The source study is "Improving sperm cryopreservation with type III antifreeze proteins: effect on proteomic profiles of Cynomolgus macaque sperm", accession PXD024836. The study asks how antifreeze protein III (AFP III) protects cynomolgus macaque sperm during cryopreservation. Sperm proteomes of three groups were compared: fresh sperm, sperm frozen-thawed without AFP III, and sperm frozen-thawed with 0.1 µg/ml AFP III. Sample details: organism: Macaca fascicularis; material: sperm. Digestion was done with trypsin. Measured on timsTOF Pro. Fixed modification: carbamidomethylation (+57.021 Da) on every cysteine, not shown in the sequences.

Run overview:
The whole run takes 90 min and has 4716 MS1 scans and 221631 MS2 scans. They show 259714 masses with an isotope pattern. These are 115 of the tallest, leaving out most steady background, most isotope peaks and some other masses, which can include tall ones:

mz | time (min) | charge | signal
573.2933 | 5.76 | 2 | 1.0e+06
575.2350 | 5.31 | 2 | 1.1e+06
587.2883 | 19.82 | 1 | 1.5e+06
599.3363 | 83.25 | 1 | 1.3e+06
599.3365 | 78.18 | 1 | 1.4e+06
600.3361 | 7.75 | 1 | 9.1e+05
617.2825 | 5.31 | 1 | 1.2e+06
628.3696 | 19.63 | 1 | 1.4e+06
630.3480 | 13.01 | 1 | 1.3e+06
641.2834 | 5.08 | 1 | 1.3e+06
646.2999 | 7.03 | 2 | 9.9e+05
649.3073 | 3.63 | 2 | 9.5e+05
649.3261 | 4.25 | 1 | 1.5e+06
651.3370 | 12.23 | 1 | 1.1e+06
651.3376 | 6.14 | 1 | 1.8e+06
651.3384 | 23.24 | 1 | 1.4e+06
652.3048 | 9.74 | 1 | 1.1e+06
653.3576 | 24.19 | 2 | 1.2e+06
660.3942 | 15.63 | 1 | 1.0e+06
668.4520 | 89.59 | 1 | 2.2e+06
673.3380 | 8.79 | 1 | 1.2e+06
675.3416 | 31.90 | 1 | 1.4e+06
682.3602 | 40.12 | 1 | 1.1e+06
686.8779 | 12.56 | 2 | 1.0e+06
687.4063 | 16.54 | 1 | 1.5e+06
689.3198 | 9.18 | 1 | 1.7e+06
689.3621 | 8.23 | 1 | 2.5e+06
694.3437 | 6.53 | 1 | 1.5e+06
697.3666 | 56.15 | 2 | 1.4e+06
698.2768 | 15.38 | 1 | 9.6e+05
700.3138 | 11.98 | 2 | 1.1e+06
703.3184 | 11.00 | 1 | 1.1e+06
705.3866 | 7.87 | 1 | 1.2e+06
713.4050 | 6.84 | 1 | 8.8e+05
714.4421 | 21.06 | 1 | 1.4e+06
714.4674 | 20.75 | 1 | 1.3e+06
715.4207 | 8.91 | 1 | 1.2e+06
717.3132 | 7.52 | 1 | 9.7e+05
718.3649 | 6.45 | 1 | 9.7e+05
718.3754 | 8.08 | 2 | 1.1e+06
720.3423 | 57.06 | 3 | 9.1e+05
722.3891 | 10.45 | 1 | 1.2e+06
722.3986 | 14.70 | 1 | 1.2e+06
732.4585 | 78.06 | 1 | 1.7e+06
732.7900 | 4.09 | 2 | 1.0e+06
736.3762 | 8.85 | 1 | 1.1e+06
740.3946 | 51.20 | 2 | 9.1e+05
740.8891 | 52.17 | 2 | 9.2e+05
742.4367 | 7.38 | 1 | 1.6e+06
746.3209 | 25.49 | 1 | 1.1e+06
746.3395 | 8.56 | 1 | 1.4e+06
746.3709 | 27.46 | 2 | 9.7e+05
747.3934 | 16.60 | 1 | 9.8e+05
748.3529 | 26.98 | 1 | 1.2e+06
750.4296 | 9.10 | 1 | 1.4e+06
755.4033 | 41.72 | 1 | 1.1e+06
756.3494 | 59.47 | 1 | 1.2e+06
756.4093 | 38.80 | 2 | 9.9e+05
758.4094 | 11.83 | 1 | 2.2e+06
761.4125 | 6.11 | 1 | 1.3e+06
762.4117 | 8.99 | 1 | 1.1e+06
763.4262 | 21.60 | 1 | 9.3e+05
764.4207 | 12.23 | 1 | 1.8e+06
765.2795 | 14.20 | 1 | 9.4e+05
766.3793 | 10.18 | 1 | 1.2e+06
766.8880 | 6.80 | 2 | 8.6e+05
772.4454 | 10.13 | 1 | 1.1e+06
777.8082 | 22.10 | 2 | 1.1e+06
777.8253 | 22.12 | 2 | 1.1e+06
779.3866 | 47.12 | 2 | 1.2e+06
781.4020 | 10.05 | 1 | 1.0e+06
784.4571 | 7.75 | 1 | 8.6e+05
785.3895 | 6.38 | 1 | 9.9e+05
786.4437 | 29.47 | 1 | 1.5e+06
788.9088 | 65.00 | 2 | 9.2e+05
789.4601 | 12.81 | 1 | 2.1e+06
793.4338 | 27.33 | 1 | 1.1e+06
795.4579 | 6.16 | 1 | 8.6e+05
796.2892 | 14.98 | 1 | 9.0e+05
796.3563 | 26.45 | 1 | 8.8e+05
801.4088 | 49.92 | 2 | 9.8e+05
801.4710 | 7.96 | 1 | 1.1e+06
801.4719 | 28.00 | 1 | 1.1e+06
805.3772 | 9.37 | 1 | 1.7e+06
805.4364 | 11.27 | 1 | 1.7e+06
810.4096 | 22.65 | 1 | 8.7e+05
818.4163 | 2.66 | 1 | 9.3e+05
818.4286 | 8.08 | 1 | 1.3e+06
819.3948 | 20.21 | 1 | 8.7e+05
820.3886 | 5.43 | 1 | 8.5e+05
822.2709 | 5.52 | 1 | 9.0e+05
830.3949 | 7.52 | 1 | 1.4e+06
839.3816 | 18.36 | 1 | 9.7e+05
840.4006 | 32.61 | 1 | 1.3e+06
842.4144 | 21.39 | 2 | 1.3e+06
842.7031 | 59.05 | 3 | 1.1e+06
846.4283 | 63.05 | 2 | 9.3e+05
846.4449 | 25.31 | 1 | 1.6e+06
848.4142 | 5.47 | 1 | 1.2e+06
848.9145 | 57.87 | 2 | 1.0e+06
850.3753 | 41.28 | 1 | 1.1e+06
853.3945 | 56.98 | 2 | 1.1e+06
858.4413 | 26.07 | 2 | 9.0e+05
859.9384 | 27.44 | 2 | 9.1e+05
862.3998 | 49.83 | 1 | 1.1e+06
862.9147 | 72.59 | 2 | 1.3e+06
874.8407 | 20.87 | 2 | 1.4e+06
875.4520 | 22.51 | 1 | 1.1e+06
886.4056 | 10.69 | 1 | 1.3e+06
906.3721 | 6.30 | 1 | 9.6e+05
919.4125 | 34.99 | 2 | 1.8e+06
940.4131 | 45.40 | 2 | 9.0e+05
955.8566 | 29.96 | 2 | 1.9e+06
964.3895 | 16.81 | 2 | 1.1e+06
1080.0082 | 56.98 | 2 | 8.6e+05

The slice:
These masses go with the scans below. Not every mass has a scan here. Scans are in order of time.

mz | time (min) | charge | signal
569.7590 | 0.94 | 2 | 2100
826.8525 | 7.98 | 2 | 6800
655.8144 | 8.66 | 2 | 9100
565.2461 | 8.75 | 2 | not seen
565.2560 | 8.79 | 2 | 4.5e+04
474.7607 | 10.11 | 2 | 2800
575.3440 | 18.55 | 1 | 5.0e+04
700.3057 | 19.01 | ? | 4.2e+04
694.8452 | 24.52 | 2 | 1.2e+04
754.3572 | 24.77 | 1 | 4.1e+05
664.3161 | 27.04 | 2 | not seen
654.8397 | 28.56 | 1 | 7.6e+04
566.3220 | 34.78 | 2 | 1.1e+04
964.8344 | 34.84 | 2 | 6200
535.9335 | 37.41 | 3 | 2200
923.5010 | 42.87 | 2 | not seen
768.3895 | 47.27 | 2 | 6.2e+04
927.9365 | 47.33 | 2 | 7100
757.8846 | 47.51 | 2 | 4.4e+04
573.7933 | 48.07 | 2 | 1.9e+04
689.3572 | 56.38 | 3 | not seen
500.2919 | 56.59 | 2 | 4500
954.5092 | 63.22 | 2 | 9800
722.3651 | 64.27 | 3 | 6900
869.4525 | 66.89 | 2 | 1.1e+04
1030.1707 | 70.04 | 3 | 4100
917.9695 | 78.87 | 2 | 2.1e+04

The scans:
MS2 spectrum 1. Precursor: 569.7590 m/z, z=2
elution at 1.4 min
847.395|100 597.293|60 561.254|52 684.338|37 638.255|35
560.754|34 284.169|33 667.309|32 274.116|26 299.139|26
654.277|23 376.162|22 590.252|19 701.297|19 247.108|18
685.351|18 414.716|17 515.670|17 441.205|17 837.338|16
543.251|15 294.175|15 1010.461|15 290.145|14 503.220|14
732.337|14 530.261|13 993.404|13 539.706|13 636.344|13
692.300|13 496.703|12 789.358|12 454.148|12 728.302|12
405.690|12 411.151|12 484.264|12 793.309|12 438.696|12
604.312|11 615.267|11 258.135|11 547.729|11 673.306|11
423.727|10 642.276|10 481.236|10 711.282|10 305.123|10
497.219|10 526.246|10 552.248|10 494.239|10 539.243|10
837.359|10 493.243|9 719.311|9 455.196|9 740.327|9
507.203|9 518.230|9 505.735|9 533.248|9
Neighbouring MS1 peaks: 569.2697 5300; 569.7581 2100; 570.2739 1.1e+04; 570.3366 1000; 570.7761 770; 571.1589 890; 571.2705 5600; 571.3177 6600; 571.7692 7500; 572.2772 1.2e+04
Peptide matches:
1. QYYSNAQHK (confidence 0.95)
Annotated peaks: 284.169: y2 | 684.338: y6 | 847.395: y7 | 1010.461: y8 | 505.735: y8²⁺ | 455.196: b3 | 667.309: y6-NH3 | 497.219: y8-NH3²⁺ | 274.116: b2-H2O | 638.255: b5-H2O | 837.338: b7-H2O | 560.754: precursor-H2O²⁺ | 561.254: precursor-NH3²⁺

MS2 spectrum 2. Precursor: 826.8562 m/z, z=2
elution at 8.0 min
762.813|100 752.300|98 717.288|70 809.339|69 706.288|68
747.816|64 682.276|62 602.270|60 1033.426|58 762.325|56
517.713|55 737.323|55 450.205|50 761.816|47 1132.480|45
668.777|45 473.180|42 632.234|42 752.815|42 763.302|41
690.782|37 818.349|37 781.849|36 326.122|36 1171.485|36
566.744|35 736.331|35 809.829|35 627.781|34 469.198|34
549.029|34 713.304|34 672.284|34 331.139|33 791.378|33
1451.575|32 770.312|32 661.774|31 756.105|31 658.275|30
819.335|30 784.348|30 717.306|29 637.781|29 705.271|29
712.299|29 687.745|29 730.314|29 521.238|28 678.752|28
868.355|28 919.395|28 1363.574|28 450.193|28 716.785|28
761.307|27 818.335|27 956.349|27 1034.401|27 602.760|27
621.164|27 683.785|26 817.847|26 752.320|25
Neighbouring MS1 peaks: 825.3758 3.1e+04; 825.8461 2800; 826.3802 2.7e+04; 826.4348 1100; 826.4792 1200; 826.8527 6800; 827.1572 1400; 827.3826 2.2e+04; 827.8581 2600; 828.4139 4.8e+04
Peptide matches:
1. LQENNHCHVACSAL (confidence 0.99)
Annotated peaks: 450.205: y4 | 521.238: y5 | 706.288: y12²⁺ | 770.312: y13²⁺ | 736.331: b6 | 1033.426: b8 | 1132.480: b9 | 566.744: b9²⁺ | 602.270: b10²⁺ | 1363.574: b11 | 682.276: b11²⁺ | 761.307: b13²⁺ | 450.193: y8-H2O²⁺ | 761.816: y13-NH3²⁺ | 716.785: b12-H2O²⁺ | 717.288: b12-NH3²⁺ | 752.320: b13-H2O²⁺ | 752.815: b13-NH3²⁺ | 817.847: precursor-H2O²⁺ | 818.349: precursor-NH3²⁺ | 331.139: int VAC | 762.325: y13-NH3²⁺+i

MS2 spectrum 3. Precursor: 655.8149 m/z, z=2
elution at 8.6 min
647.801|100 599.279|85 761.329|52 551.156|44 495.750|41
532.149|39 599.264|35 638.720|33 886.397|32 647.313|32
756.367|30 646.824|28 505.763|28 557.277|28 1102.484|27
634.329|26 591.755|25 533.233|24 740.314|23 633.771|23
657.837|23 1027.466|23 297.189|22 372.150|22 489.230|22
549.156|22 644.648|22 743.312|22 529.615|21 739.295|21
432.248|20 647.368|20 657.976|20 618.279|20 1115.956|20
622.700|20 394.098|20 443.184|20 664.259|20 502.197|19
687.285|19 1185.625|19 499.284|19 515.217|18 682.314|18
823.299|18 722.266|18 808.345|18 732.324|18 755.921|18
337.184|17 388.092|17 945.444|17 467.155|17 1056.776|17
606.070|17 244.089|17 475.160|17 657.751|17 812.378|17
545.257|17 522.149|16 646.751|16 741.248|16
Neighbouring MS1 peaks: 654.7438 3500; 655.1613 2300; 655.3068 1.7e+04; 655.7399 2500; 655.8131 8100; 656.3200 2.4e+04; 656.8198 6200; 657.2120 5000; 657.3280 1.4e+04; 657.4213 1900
Peptide matches:
1. IPSQEQEHSQK (confidence 0.30)
Annotated peaks: 756.367: y6 | 599.279: y10²⁺ | 812.378: b7 | 646.824: precursor-H2O²⁺ | 647.313: precursor-NH3²⁺

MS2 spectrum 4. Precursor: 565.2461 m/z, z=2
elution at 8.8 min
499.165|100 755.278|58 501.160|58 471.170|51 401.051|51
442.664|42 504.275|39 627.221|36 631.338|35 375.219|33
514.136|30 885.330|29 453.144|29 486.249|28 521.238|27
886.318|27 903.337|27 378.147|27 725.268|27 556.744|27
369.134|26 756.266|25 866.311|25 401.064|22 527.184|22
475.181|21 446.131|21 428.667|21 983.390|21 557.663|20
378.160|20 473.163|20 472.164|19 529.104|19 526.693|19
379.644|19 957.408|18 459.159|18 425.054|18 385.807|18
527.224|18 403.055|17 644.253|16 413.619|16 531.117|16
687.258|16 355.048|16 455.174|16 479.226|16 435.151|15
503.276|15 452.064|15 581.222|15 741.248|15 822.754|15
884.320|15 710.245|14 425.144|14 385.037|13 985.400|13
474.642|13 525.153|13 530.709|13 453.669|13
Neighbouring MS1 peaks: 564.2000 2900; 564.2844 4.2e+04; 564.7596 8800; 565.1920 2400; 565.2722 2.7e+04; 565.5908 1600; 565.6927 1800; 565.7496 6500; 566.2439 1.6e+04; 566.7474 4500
Peptide matches: unassigned

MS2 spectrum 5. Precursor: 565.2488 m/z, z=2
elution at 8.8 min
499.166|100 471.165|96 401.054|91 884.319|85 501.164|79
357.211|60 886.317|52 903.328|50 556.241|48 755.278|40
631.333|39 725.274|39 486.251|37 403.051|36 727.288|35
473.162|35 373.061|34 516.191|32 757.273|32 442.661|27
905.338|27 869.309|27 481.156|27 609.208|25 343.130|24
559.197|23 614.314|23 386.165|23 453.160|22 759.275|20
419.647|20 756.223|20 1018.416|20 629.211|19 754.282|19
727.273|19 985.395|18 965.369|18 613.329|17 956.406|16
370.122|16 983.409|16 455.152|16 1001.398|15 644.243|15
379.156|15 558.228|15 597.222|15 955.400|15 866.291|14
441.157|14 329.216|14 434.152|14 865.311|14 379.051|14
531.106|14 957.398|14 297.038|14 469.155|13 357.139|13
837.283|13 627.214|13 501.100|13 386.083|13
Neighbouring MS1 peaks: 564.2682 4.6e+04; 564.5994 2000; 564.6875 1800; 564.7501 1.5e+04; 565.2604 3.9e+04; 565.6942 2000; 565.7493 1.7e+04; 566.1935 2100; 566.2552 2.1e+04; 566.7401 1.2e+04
Peptide matches: no confident match

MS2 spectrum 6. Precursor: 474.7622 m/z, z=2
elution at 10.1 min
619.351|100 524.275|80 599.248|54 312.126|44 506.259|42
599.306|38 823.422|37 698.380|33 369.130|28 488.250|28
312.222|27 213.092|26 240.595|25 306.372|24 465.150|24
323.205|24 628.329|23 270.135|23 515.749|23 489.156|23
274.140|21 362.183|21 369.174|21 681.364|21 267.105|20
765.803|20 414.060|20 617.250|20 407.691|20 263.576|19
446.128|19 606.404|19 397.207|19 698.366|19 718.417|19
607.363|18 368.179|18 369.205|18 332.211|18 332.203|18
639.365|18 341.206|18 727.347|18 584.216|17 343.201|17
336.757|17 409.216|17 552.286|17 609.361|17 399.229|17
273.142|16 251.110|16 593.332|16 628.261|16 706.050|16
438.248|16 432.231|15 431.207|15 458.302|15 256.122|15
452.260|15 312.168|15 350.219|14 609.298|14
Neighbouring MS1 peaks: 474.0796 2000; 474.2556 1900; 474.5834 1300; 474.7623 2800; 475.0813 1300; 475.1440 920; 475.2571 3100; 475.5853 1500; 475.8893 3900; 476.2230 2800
Peptide matches:
1. HIVSSIVGH (confidence 0.95)
Annotated peaks: 312.168: y3 | 599.306: y6 | 698.380: y7 | 350.219: b3 | 524.275: b5 | 332.211: b3-H2O | 619.351: b6-H2O | 718.417: b7-H2O | 274.140: int VSS

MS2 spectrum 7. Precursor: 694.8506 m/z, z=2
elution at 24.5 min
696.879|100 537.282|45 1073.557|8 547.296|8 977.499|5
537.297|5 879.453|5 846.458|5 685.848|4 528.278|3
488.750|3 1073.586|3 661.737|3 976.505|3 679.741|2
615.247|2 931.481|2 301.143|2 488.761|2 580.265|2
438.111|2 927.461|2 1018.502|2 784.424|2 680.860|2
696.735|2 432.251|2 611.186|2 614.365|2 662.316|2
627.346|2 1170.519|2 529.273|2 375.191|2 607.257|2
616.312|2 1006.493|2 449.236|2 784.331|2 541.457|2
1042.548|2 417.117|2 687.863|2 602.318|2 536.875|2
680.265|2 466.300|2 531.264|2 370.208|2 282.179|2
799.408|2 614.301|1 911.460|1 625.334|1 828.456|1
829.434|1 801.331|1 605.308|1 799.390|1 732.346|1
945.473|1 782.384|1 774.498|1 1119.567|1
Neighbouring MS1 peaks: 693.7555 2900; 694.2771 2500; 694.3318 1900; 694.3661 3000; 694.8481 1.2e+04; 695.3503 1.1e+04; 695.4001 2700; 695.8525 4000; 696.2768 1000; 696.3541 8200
Peptide matches:
1. ESVPPSVIMSSQK (confidence 0.90)
Annotated peaks: 449.236: y4 | 580.265: y5 | 879.453: y8 | 976.505: y9 | 488.761: y9²⁺ | 1073.557: y10 | 537.282: y10²⁺ | 528.278: y10-H2O²⁺ | 685.848: precursor-H2O²⁺ | 625.334: int PPSVIM

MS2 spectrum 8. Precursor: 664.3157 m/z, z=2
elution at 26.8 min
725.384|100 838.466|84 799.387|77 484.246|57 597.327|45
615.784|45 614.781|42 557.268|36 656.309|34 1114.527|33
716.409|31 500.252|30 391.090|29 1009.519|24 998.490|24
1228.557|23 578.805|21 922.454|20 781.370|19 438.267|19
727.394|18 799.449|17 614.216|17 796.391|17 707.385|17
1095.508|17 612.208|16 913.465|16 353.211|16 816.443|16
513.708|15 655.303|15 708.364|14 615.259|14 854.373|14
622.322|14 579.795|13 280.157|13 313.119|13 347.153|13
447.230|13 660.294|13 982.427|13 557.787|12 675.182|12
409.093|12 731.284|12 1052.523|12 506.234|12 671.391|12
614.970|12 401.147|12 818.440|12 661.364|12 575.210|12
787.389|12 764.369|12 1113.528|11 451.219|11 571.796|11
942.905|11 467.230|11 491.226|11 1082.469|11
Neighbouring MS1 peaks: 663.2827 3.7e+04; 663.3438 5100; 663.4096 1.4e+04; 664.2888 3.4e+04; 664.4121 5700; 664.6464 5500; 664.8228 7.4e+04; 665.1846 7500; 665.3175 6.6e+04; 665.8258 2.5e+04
Peptide matches: no peptide assigned

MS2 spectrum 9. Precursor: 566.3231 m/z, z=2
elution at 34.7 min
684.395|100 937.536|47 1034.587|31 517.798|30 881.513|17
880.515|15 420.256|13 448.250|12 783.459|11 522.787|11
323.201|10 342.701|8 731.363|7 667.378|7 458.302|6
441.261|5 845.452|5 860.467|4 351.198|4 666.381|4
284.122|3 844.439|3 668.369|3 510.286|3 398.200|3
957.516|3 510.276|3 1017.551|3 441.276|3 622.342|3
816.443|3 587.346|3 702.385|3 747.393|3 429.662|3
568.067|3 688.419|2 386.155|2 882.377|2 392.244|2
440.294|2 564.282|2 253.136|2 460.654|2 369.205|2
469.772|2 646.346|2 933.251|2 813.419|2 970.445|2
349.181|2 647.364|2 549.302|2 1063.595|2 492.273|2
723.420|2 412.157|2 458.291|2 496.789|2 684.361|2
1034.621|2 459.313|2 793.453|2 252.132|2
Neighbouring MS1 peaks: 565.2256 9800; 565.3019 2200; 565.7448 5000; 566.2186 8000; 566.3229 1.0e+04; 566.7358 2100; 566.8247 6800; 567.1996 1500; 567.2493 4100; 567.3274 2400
Peptide matches:
1. PPGPVPEGLIR (confidence 0.99)
Annotated peaks: 458.302: y4 | 587.346: y5 | 684.395: y6 | 342.701: y6²⁺ | 783.459: y7 | 880.515: y8 | 937.536: y9 | 1034.587: y10 | 517.798: y10²⁺ | 252.132: b3 | 349.181: b4 | 448.250: b5 | 731.363: b8 | 844.439: b9 | 440.294: y4-H2O | 441.276: y4-NH3 | 666.381: y6-H2O | 1017.551: y10-NH3 | 420.256: a5 | 284.122: int PEG | 351.198: int PGPV | 510.286: int PEGLI | 881.513: y8+i

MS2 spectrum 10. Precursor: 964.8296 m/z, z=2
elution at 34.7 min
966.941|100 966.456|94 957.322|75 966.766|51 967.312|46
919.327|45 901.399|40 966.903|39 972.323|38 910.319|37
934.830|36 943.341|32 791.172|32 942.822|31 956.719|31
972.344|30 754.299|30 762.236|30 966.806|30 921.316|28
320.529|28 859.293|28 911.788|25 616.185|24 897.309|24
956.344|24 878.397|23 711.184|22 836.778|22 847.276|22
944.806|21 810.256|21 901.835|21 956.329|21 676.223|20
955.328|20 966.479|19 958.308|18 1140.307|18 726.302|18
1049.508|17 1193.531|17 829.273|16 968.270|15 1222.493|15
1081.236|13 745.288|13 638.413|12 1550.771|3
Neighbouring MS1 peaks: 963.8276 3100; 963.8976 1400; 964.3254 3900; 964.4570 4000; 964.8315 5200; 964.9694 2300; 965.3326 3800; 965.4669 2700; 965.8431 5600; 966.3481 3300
Peptide matches: no confident match

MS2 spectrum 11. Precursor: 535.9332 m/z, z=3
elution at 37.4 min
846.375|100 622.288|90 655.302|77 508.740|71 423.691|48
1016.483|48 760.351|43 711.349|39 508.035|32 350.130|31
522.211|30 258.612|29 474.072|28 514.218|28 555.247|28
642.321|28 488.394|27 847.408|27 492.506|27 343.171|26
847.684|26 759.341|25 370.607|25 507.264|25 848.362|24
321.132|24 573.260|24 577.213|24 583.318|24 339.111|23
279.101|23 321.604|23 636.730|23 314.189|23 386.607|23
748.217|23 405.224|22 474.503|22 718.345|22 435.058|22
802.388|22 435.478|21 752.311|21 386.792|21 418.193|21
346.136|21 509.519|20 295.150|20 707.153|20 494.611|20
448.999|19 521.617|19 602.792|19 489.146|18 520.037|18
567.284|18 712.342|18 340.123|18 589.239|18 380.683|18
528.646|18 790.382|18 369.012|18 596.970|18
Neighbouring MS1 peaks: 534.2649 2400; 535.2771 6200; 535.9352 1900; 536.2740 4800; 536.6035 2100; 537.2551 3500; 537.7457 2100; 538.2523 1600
Peptide matches:
1. ALLYEGISHDFQGR (confidence 0.99)
Annotated peaks: 507.264: y4 | 622.288: y5 | 759.341: y6 | 846.375: y7 | 423.691: y7²⁺ | 1016.483: y9 | 508.740: y9²⁺ | 573.260: y10²⁺ | 711.349: y12²⁺ | 343.171: y3-NH3 | 340.123: int SHD | 350.130: int YEG

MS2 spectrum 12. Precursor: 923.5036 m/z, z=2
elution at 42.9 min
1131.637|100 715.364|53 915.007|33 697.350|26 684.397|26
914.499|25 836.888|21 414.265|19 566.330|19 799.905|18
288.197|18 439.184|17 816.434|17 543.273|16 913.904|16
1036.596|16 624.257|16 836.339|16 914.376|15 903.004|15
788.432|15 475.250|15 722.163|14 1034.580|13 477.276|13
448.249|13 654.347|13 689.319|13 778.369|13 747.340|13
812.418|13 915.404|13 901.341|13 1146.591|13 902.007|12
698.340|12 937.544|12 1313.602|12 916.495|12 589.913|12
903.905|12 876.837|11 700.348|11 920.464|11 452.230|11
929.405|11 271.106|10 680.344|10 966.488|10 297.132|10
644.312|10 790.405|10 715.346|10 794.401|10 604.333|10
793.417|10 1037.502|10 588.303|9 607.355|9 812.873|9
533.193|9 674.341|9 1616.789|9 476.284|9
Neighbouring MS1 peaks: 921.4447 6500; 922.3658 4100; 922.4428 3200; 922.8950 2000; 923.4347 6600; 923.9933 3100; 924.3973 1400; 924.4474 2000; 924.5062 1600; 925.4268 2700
Peptide matches: unknown

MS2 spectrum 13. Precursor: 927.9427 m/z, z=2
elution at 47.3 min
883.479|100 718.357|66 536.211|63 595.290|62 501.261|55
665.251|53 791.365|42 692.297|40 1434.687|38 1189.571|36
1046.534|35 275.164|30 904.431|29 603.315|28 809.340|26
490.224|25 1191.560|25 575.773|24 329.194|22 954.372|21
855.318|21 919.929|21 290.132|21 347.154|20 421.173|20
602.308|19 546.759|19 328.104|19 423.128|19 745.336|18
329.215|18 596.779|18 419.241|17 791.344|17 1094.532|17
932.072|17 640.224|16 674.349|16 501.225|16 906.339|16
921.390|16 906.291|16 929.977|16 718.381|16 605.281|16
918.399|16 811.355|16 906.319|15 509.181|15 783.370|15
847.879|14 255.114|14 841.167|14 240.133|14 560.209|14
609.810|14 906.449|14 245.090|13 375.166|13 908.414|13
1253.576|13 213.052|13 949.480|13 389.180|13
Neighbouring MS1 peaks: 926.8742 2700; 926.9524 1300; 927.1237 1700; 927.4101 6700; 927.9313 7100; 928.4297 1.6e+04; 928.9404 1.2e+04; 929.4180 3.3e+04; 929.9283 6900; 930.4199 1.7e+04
Peptide matches:
1. TSTMPYQYPALTPEQK (confidence 0.75)
Annotated peaks: 501.261: y4 | 602.308: y5 | 883.479: y8 | 1046.534: y9 | 783.370: y13²⁺ | 290.132: b3 | 421.173: b4 | 809.340: b7 | 1253.576: b11 | 389.180: int PYQ

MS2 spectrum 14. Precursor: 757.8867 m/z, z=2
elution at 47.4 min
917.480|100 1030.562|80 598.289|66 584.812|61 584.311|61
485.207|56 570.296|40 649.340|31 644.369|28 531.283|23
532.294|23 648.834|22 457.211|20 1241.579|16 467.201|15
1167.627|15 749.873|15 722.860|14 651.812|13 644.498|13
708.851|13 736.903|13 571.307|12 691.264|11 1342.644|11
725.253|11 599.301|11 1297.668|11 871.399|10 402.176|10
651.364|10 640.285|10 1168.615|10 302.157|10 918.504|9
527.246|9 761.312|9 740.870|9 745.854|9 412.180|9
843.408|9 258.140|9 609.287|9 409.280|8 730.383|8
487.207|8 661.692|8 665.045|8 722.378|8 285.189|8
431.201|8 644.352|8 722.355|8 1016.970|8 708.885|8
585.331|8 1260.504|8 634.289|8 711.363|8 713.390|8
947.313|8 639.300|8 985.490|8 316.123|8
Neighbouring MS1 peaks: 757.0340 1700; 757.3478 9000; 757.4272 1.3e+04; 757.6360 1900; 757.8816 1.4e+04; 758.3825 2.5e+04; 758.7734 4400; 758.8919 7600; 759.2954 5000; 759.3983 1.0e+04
Peptide matches:
1. AFEHLCLLQEVR (confidence 0.99)
Annotated peaks: 531.283: y4 | 644.369: y5 | 917.480: y7 | 1030.562: y8 | 1167.627: y9 | 584.311: y9²⁺ | 648.834: y10²⁺ | 722.378: y11²⁺ | 485.207: b4 | 598.289: b5 | 871.399: b7 | 1241.579: b10 | 467.201: b4-H2O | 457.211: a4 | 570.296: a5 | 843.408: a7 | 584.812: y9²⁺+i | 649.340: y10²⁺+i

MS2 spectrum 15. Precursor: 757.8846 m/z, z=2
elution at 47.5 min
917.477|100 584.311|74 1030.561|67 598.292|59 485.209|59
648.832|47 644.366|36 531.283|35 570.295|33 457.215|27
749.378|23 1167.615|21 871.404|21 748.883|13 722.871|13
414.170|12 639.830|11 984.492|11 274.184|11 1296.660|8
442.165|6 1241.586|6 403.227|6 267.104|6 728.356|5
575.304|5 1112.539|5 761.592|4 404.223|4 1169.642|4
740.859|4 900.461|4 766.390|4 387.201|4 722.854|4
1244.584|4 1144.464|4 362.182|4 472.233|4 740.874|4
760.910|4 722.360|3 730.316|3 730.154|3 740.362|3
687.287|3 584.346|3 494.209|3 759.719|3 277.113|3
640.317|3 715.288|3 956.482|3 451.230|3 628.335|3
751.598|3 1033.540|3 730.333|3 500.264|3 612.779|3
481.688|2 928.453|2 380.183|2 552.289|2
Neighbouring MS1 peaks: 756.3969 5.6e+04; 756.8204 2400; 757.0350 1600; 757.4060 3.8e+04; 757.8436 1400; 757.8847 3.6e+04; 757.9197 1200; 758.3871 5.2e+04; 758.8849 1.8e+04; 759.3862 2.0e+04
Same precursor as scan 14 and at about the same time. Recurring here: that scan's y4, y5, y7, y8, y9, y9²⁺, y10²⁺ and y11²⁺.
Peptide matches:
1. AFEHLCLLQEVR (confidence 0.99)
Annotated peaks: 274.184: y2 | 403.227: y3 | 531.283: y4 | 644.366: y5 | 917.477: y7 | 1030.561: y8 | 1167.615: y9 | 584.311: y9²⁺ | 1296.660: y10 | 648.832: y10²⁺ | 722.360: y11²⁺ | 485.209: b4 | 598.292: b5 | 871.404: b7 | 984.492: b8 | 1112.539: b9 | 1241.586: b10 | 575.304: y9-H2O²⁺ | 639.830: y10-H2O²⁺ | 640.317: y10-NH3²⁺ | 612.779: b10-NH3²⁺ | 457.215: a4 | 570.295: a5 | 748.883: precursor-H2O²⁺ | 749.378: precursor-NH3²⁺ | 267.104: int EH | 387.201: int LCL | 414.170: int FEH

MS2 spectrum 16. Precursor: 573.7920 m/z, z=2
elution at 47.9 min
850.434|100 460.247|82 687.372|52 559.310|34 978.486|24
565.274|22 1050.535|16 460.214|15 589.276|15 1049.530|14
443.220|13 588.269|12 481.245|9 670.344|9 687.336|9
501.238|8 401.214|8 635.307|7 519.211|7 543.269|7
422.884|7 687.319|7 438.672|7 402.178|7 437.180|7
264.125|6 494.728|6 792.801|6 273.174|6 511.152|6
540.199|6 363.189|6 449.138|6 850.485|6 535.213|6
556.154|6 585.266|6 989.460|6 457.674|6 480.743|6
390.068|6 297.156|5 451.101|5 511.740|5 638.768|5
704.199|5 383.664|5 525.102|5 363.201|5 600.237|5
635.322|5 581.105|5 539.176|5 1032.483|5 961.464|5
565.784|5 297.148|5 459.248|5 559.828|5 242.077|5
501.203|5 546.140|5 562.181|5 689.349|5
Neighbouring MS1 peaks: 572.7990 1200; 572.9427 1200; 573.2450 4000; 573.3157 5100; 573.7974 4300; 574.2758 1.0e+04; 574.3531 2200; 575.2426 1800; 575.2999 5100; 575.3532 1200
Peptide matches:
1. PAQYQVPSTR (confidence 0.99)
Annotated peaks: 363.201: y3 | 460.247: y4 | 559.310: y5 | 687.372: y6 | 850.434: y7 | 978.486: y8 | 1049.530: y9 | 297.156: b3 | 460.214: b4 | 588.269: b5 | 687.336: b6 | 443.220: y4-NH3 | 670.344: y6-NH3 | 961.464: y8-NH3 | 480.743: y8-H2O²⁺ | 481.245: y8-NH3²⁺ | 1032.483: y9-NH3 | 565.274: precursor-NH3²⁺ | 1050.535: y9+i

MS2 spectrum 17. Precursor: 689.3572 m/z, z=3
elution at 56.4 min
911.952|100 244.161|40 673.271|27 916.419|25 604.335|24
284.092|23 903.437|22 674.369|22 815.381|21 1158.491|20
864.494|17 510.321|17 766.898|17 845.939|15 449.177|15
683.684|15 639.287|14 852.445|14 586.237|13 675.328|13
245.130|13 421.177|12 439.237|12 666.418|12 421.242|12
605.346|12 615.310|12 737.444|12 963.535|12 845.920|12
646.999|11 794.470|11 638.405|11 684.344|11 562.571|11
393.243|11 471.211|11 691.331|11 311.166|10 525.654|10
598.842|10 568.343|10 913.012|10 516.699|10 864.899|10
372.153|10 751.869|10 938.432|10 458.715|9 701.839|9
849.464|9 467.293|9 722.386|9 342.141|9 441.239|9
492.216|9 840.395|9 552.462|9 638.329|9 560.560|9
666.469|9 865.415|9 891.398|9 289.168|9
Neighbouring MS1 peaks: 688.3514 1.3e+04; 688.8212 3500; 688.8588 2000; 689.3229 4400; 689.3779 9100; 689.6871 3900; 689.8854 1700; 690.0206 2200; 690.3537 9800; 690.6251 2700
Peptide matches:
1. KPIVEVAGQDISHWFDPK (confidence 0.45)
Annotated peaks: 244.161: y2 | 916.419: y7 | 458.715: y7²⁺ | 666.418: b6 | 737.444: b7 | 794.470: b8 | 911.952: b16²⁺ | 845.939: b15-NH3²⁺ | 903.437: b16-NH3²⁺ | 683.684: precursor-NH3³⁺ | 449.177: int WFD | 471.211: int HWF | 586.237: int HWFD

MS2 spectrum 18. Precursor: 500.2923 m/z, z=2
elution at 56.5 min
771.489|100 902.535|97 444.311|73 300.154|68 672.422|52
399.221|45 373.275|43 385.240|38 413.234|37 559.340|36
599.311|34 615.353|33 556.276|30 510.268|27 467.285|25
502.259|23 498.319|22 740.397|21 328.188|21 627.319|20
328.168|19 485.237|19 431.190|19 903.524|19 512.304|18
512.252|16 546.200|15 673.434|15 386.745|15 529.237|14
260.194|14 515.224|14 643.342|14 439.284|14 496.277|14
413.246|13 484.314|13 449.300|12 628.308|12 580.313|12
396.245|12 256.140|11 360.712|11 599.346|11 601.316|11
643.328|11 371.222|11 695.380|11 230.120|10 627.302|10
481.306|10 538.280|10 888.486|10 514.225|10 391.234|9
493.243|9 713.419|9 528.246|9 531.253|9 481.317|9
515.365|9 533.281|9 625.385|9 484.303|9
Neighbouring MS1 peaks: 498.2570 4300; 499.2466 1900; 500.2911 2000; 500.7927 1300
Peptide matches:
1. PMVLDALIK (confidence 0.99)
Annotated peaks: 260.194: y2 | 373.275: y3 | 444.311: y4 | 559.340: y5 | 672.422: y6 | 771.489: y7 | 902.535: y8 | 328.168: b3 | 556.276: b5 | 627.319: b6 | 740.397: b7 | 300.154: int LDA | 399.221: int VLDA | 413.234: int LDAL

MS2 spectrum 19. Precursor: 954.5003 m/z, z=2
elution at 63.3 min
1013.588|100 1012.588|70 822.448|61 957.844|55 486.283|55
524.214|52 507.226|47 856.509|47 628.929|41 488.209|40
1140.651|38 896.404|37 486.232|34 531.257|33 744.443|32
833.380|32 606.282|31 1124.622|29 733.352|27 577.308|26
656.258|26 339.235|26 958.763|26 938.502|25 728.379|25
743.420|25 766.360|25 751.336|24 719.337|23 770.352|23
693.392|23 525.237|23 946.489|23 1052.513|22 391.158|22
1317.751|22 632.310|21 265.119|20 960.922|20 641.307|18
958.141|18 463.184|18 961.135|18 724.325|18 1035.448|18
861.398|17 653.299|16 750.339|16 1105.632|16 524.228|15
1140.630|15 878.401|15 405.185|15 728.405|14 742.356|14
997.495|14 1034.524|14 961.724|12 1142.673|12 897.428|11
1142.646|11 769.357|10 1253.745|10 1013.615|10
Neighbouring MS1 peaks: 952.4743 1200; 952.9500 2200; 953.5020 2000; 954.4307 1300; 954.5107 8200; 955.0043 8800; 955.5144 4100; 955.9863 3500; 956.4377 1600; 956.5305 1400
Peptide matches:
1. YTTSAMLQGVLEKPLEK (confidence 0.99)
Annotated peaks: 486.283: y4 | 743.420: y6 | 856.509: y7 | 1012.588: y9 | 1140.651: y10 | 1253.745: y11 | 728.405: y13²⁺ | 822.448: y15²⁺ | 265.119: b2 | 524.228: b5 | 896.404: b8 | 1052.513: b10 | 750.339: b7-H2O | 878.401: b8-H2O | 339.235: int KPL | 391.158: int TSAM

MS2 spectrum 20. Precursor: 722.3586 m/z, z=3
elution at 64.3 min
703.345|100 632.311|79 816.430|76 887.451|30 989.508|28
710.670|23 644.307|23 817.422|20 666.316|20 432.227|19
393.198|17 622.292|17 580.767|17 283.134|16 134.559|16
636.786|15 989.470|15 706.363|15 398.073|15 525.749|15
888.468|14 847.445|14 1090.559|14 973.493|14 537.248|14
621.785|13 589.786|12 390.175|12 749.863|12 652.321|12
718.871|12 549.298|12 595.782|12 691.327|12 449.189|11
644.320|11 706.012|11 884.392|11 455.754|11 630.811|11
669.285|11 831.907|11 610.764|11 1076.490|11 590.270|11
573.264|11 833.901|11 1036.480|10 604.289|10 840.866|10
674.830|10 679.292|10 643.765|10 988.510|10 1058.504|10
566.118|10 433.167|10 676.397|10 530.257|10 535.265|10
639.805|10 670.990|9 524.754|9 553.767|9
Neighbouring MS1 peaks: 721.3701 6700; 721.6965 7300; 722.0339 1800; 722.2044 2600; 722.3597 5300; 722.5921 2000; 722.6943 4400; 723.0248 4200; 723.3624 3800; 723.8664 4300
Peptide matches:
1. QRAVCM[Oxidation]LSNTTAIAEAWAR (confidence 0.80)
Annotated peaks: 432.227: y3 | 632.311: y5 | 703.345: y6 | 816.430: y7 | 887.451: y8 | 988.510: y9 | 1076.490: b9 | 639.805: b11²⁺ | 831.907: b15²⁺ | 580.767: b10-NH3²⁺ | 666.316: b12-H2O²⁺

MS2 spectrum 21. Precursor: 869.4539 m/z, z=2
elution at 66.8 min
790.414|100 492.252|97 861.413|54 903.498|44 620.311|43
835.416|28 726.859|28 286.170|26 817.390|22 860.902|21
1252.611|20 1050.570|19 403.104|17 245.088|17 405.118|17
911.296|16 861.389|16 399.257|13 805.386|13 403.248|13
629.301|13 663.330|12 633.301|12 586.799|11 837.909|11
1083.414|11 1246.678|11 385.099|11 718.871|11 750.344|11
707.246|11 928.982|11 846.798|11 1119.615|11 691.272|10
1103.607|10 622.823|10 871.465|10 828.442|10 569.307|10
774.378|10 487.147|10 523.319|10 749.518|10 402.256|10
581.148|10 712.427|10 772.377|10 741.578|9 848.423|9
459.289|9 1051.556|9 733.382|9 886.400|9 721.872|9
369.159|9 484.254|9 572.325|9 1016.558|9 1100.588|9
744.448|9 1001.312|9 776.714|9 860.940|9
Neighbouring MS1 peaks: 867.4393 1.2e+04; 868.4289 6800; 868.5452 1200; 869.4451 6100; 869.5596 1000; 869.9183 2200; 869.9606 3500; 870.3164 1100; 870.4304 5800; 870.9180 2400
Peptide matches:
1. TALLSDSFLGLQPYGR (confidence 0.99)
Annotated peaks: 492.252: y4 | 620.311: y5 | 733.382: y6 | 790.414: y7 | 903.498: y8 | 1050.570: y9 | 569.307: y10²⁺ | 1252.611: y11 | 286.170: b3 | 399.257: b4 | 835.416: b8 | 1246.678: b12 | 817.390: b8-H2O | 1100.588: b11-H2O | 860.940: precursor-NH3²⁺

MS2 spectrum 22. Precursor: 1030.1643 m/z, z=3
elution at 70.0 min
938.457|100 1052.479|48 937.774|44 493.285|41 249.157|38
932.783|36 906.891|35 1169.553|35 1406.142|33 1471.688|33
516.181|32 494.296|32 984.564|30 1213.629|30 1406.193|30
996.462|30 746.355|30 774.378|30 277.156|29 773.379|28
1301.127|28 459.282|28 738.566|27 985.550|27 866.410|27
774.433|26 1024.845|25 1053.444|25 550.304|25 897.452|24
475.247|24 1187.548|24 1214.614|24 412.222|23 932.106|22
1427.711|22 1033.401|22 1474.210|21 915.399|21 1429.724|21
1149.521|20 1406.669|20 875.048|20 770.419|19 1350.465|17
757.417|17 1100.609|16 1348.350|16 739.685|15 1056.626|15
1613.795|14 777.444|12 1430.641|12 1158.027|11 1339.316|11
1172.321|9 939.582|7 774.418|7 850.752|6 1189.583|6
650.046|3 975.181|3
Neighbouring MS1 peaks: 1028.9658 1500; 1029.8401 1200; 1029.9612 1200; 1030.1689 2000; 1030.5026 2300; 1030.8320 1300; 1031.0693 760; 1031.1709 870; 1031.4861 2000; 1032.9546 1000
Peptide matches:
1. YIPLYTGHVQSTNADDVDN[Deamidated]PLGDIASLAK (confidence 0.25)
2. YIPLYTGHVQSTNADDVDNPLGDIASLAK as its M+1 isotope (confidence 0.20)
3. YIPLYTGHVQSTN[Deamidated]ADDVDNPLGDIASLAK (confidence 0.15)
4. YIPLYTGHVQ[Deamidated]STNADDVDNPLGDIASLAK (confidence 0.05)
Annotated peaks (best match): 774.433: y8 | 984.564: y10 | 550.304: y11²⁺ | 1214.614: y12 | 1169.553: y23²⁺ | 1406.669: y27²⁺ | 277.156: b2 | 773.379: b14²⁺ | 1158.027: b21²⁺ | 1471.688: b28²⁺ | 1149.521: b21-NH3²⁺ | 249.157: a2

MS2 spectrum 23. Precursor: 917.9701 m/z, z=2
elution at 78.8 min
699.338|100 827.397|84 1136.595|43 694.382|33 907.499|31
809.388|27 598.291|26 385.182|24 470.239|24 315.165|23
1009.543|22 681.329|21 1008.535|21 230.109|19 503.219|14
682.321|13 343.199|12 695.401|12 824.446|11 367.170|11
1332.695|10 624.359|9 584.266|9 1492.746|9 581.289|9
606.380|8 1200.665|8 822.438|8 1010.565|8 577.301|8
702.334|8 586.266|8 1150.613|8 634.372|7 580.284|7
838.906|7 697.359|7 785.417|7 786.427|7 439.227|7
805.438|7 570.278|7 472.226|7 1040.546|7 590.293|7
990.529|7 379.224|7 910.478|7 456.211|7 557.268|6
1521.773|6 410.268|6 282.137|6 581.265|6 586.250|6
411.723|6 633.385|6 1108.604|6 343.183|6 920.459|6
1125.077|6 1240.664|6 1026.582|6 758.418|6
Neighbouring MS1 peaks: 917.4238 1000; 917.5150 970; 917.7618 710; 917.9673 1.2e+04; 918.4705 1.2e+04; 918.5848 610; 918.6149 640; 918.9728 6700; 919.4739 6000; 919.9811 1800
Peptide matches:
1. NSIPWTPLVQPVCLPN (confidence 0.99)
Annotated peaks: 230.109: y2 | 343.199: y3 | 503.219: y4 | 827.397: y7 | 315.165: b3 | 598.291: b5 | 699.338: b6 | 1008.535: b9 | 1136.595: b10 | 1332.695: b12 | 1492.746: b13 | 580.284: b5-H2O | 581.265: b5-NH3 | 681.329: b6-H2O | 682.321: b6-NH3 | 990.529: b9-H2O | 1108.604: a10 | 367.170: int PWT-H2O | 385.182: int PWT | 470.239: int PVCL | 694.382: int PWTPLV | 1009.543: b9+i

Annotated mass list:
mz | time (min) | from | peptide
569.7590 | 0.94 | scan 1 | QYYSNAQHK
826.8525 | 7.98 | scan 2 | LQENNHCHVACSAL
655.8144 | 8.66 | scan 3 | IPSQEQEHSQK (only a guess)
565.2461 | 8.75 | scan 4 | unknown
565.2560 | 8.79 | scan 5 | unknown
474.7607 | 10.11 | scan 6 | HIVSSIVGH
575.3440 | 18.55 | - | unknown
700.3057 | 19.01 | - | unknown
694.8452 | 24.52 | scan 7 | ESVPPSVIMSSQK
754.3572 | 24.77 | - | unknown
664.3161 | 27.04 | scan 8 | unknown
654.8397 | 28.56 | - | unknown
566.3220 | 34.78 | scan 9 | PPGPVPEGLIR
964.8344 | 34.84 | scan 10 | unknown
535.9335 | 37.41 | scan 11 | ALLYEGISHDFQGR
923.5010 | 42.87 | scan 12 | unknown
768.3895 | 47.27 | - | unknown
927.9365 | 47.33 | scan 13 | TSTMPYQYPALTPEQK (uncertain)
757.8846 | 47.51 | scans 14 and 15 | AFEHLCLLQEVR
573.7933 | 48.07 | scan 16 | PAQYQVPSTR
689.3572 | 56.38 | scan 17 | KPIVEVAGQDISHWFDPK (only a guess)
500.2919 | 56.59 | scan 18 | PMVLDALIK
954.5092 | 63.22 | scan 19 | YTTSAMLQGVLEKPLEK
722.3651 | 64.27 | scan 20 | QRAVCM[Oxidation]LSNTTAIAEAWAR (uncertain)
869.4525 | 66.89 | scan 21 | TALLSDSFLGLQPYGR
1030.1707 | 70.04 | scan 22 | YIPLYTGHVQSTNADDVDN[Deamidated]PLGDIASLAK (only a guess)
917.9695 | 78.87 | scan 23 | NSIPWTPLVQPVCLPN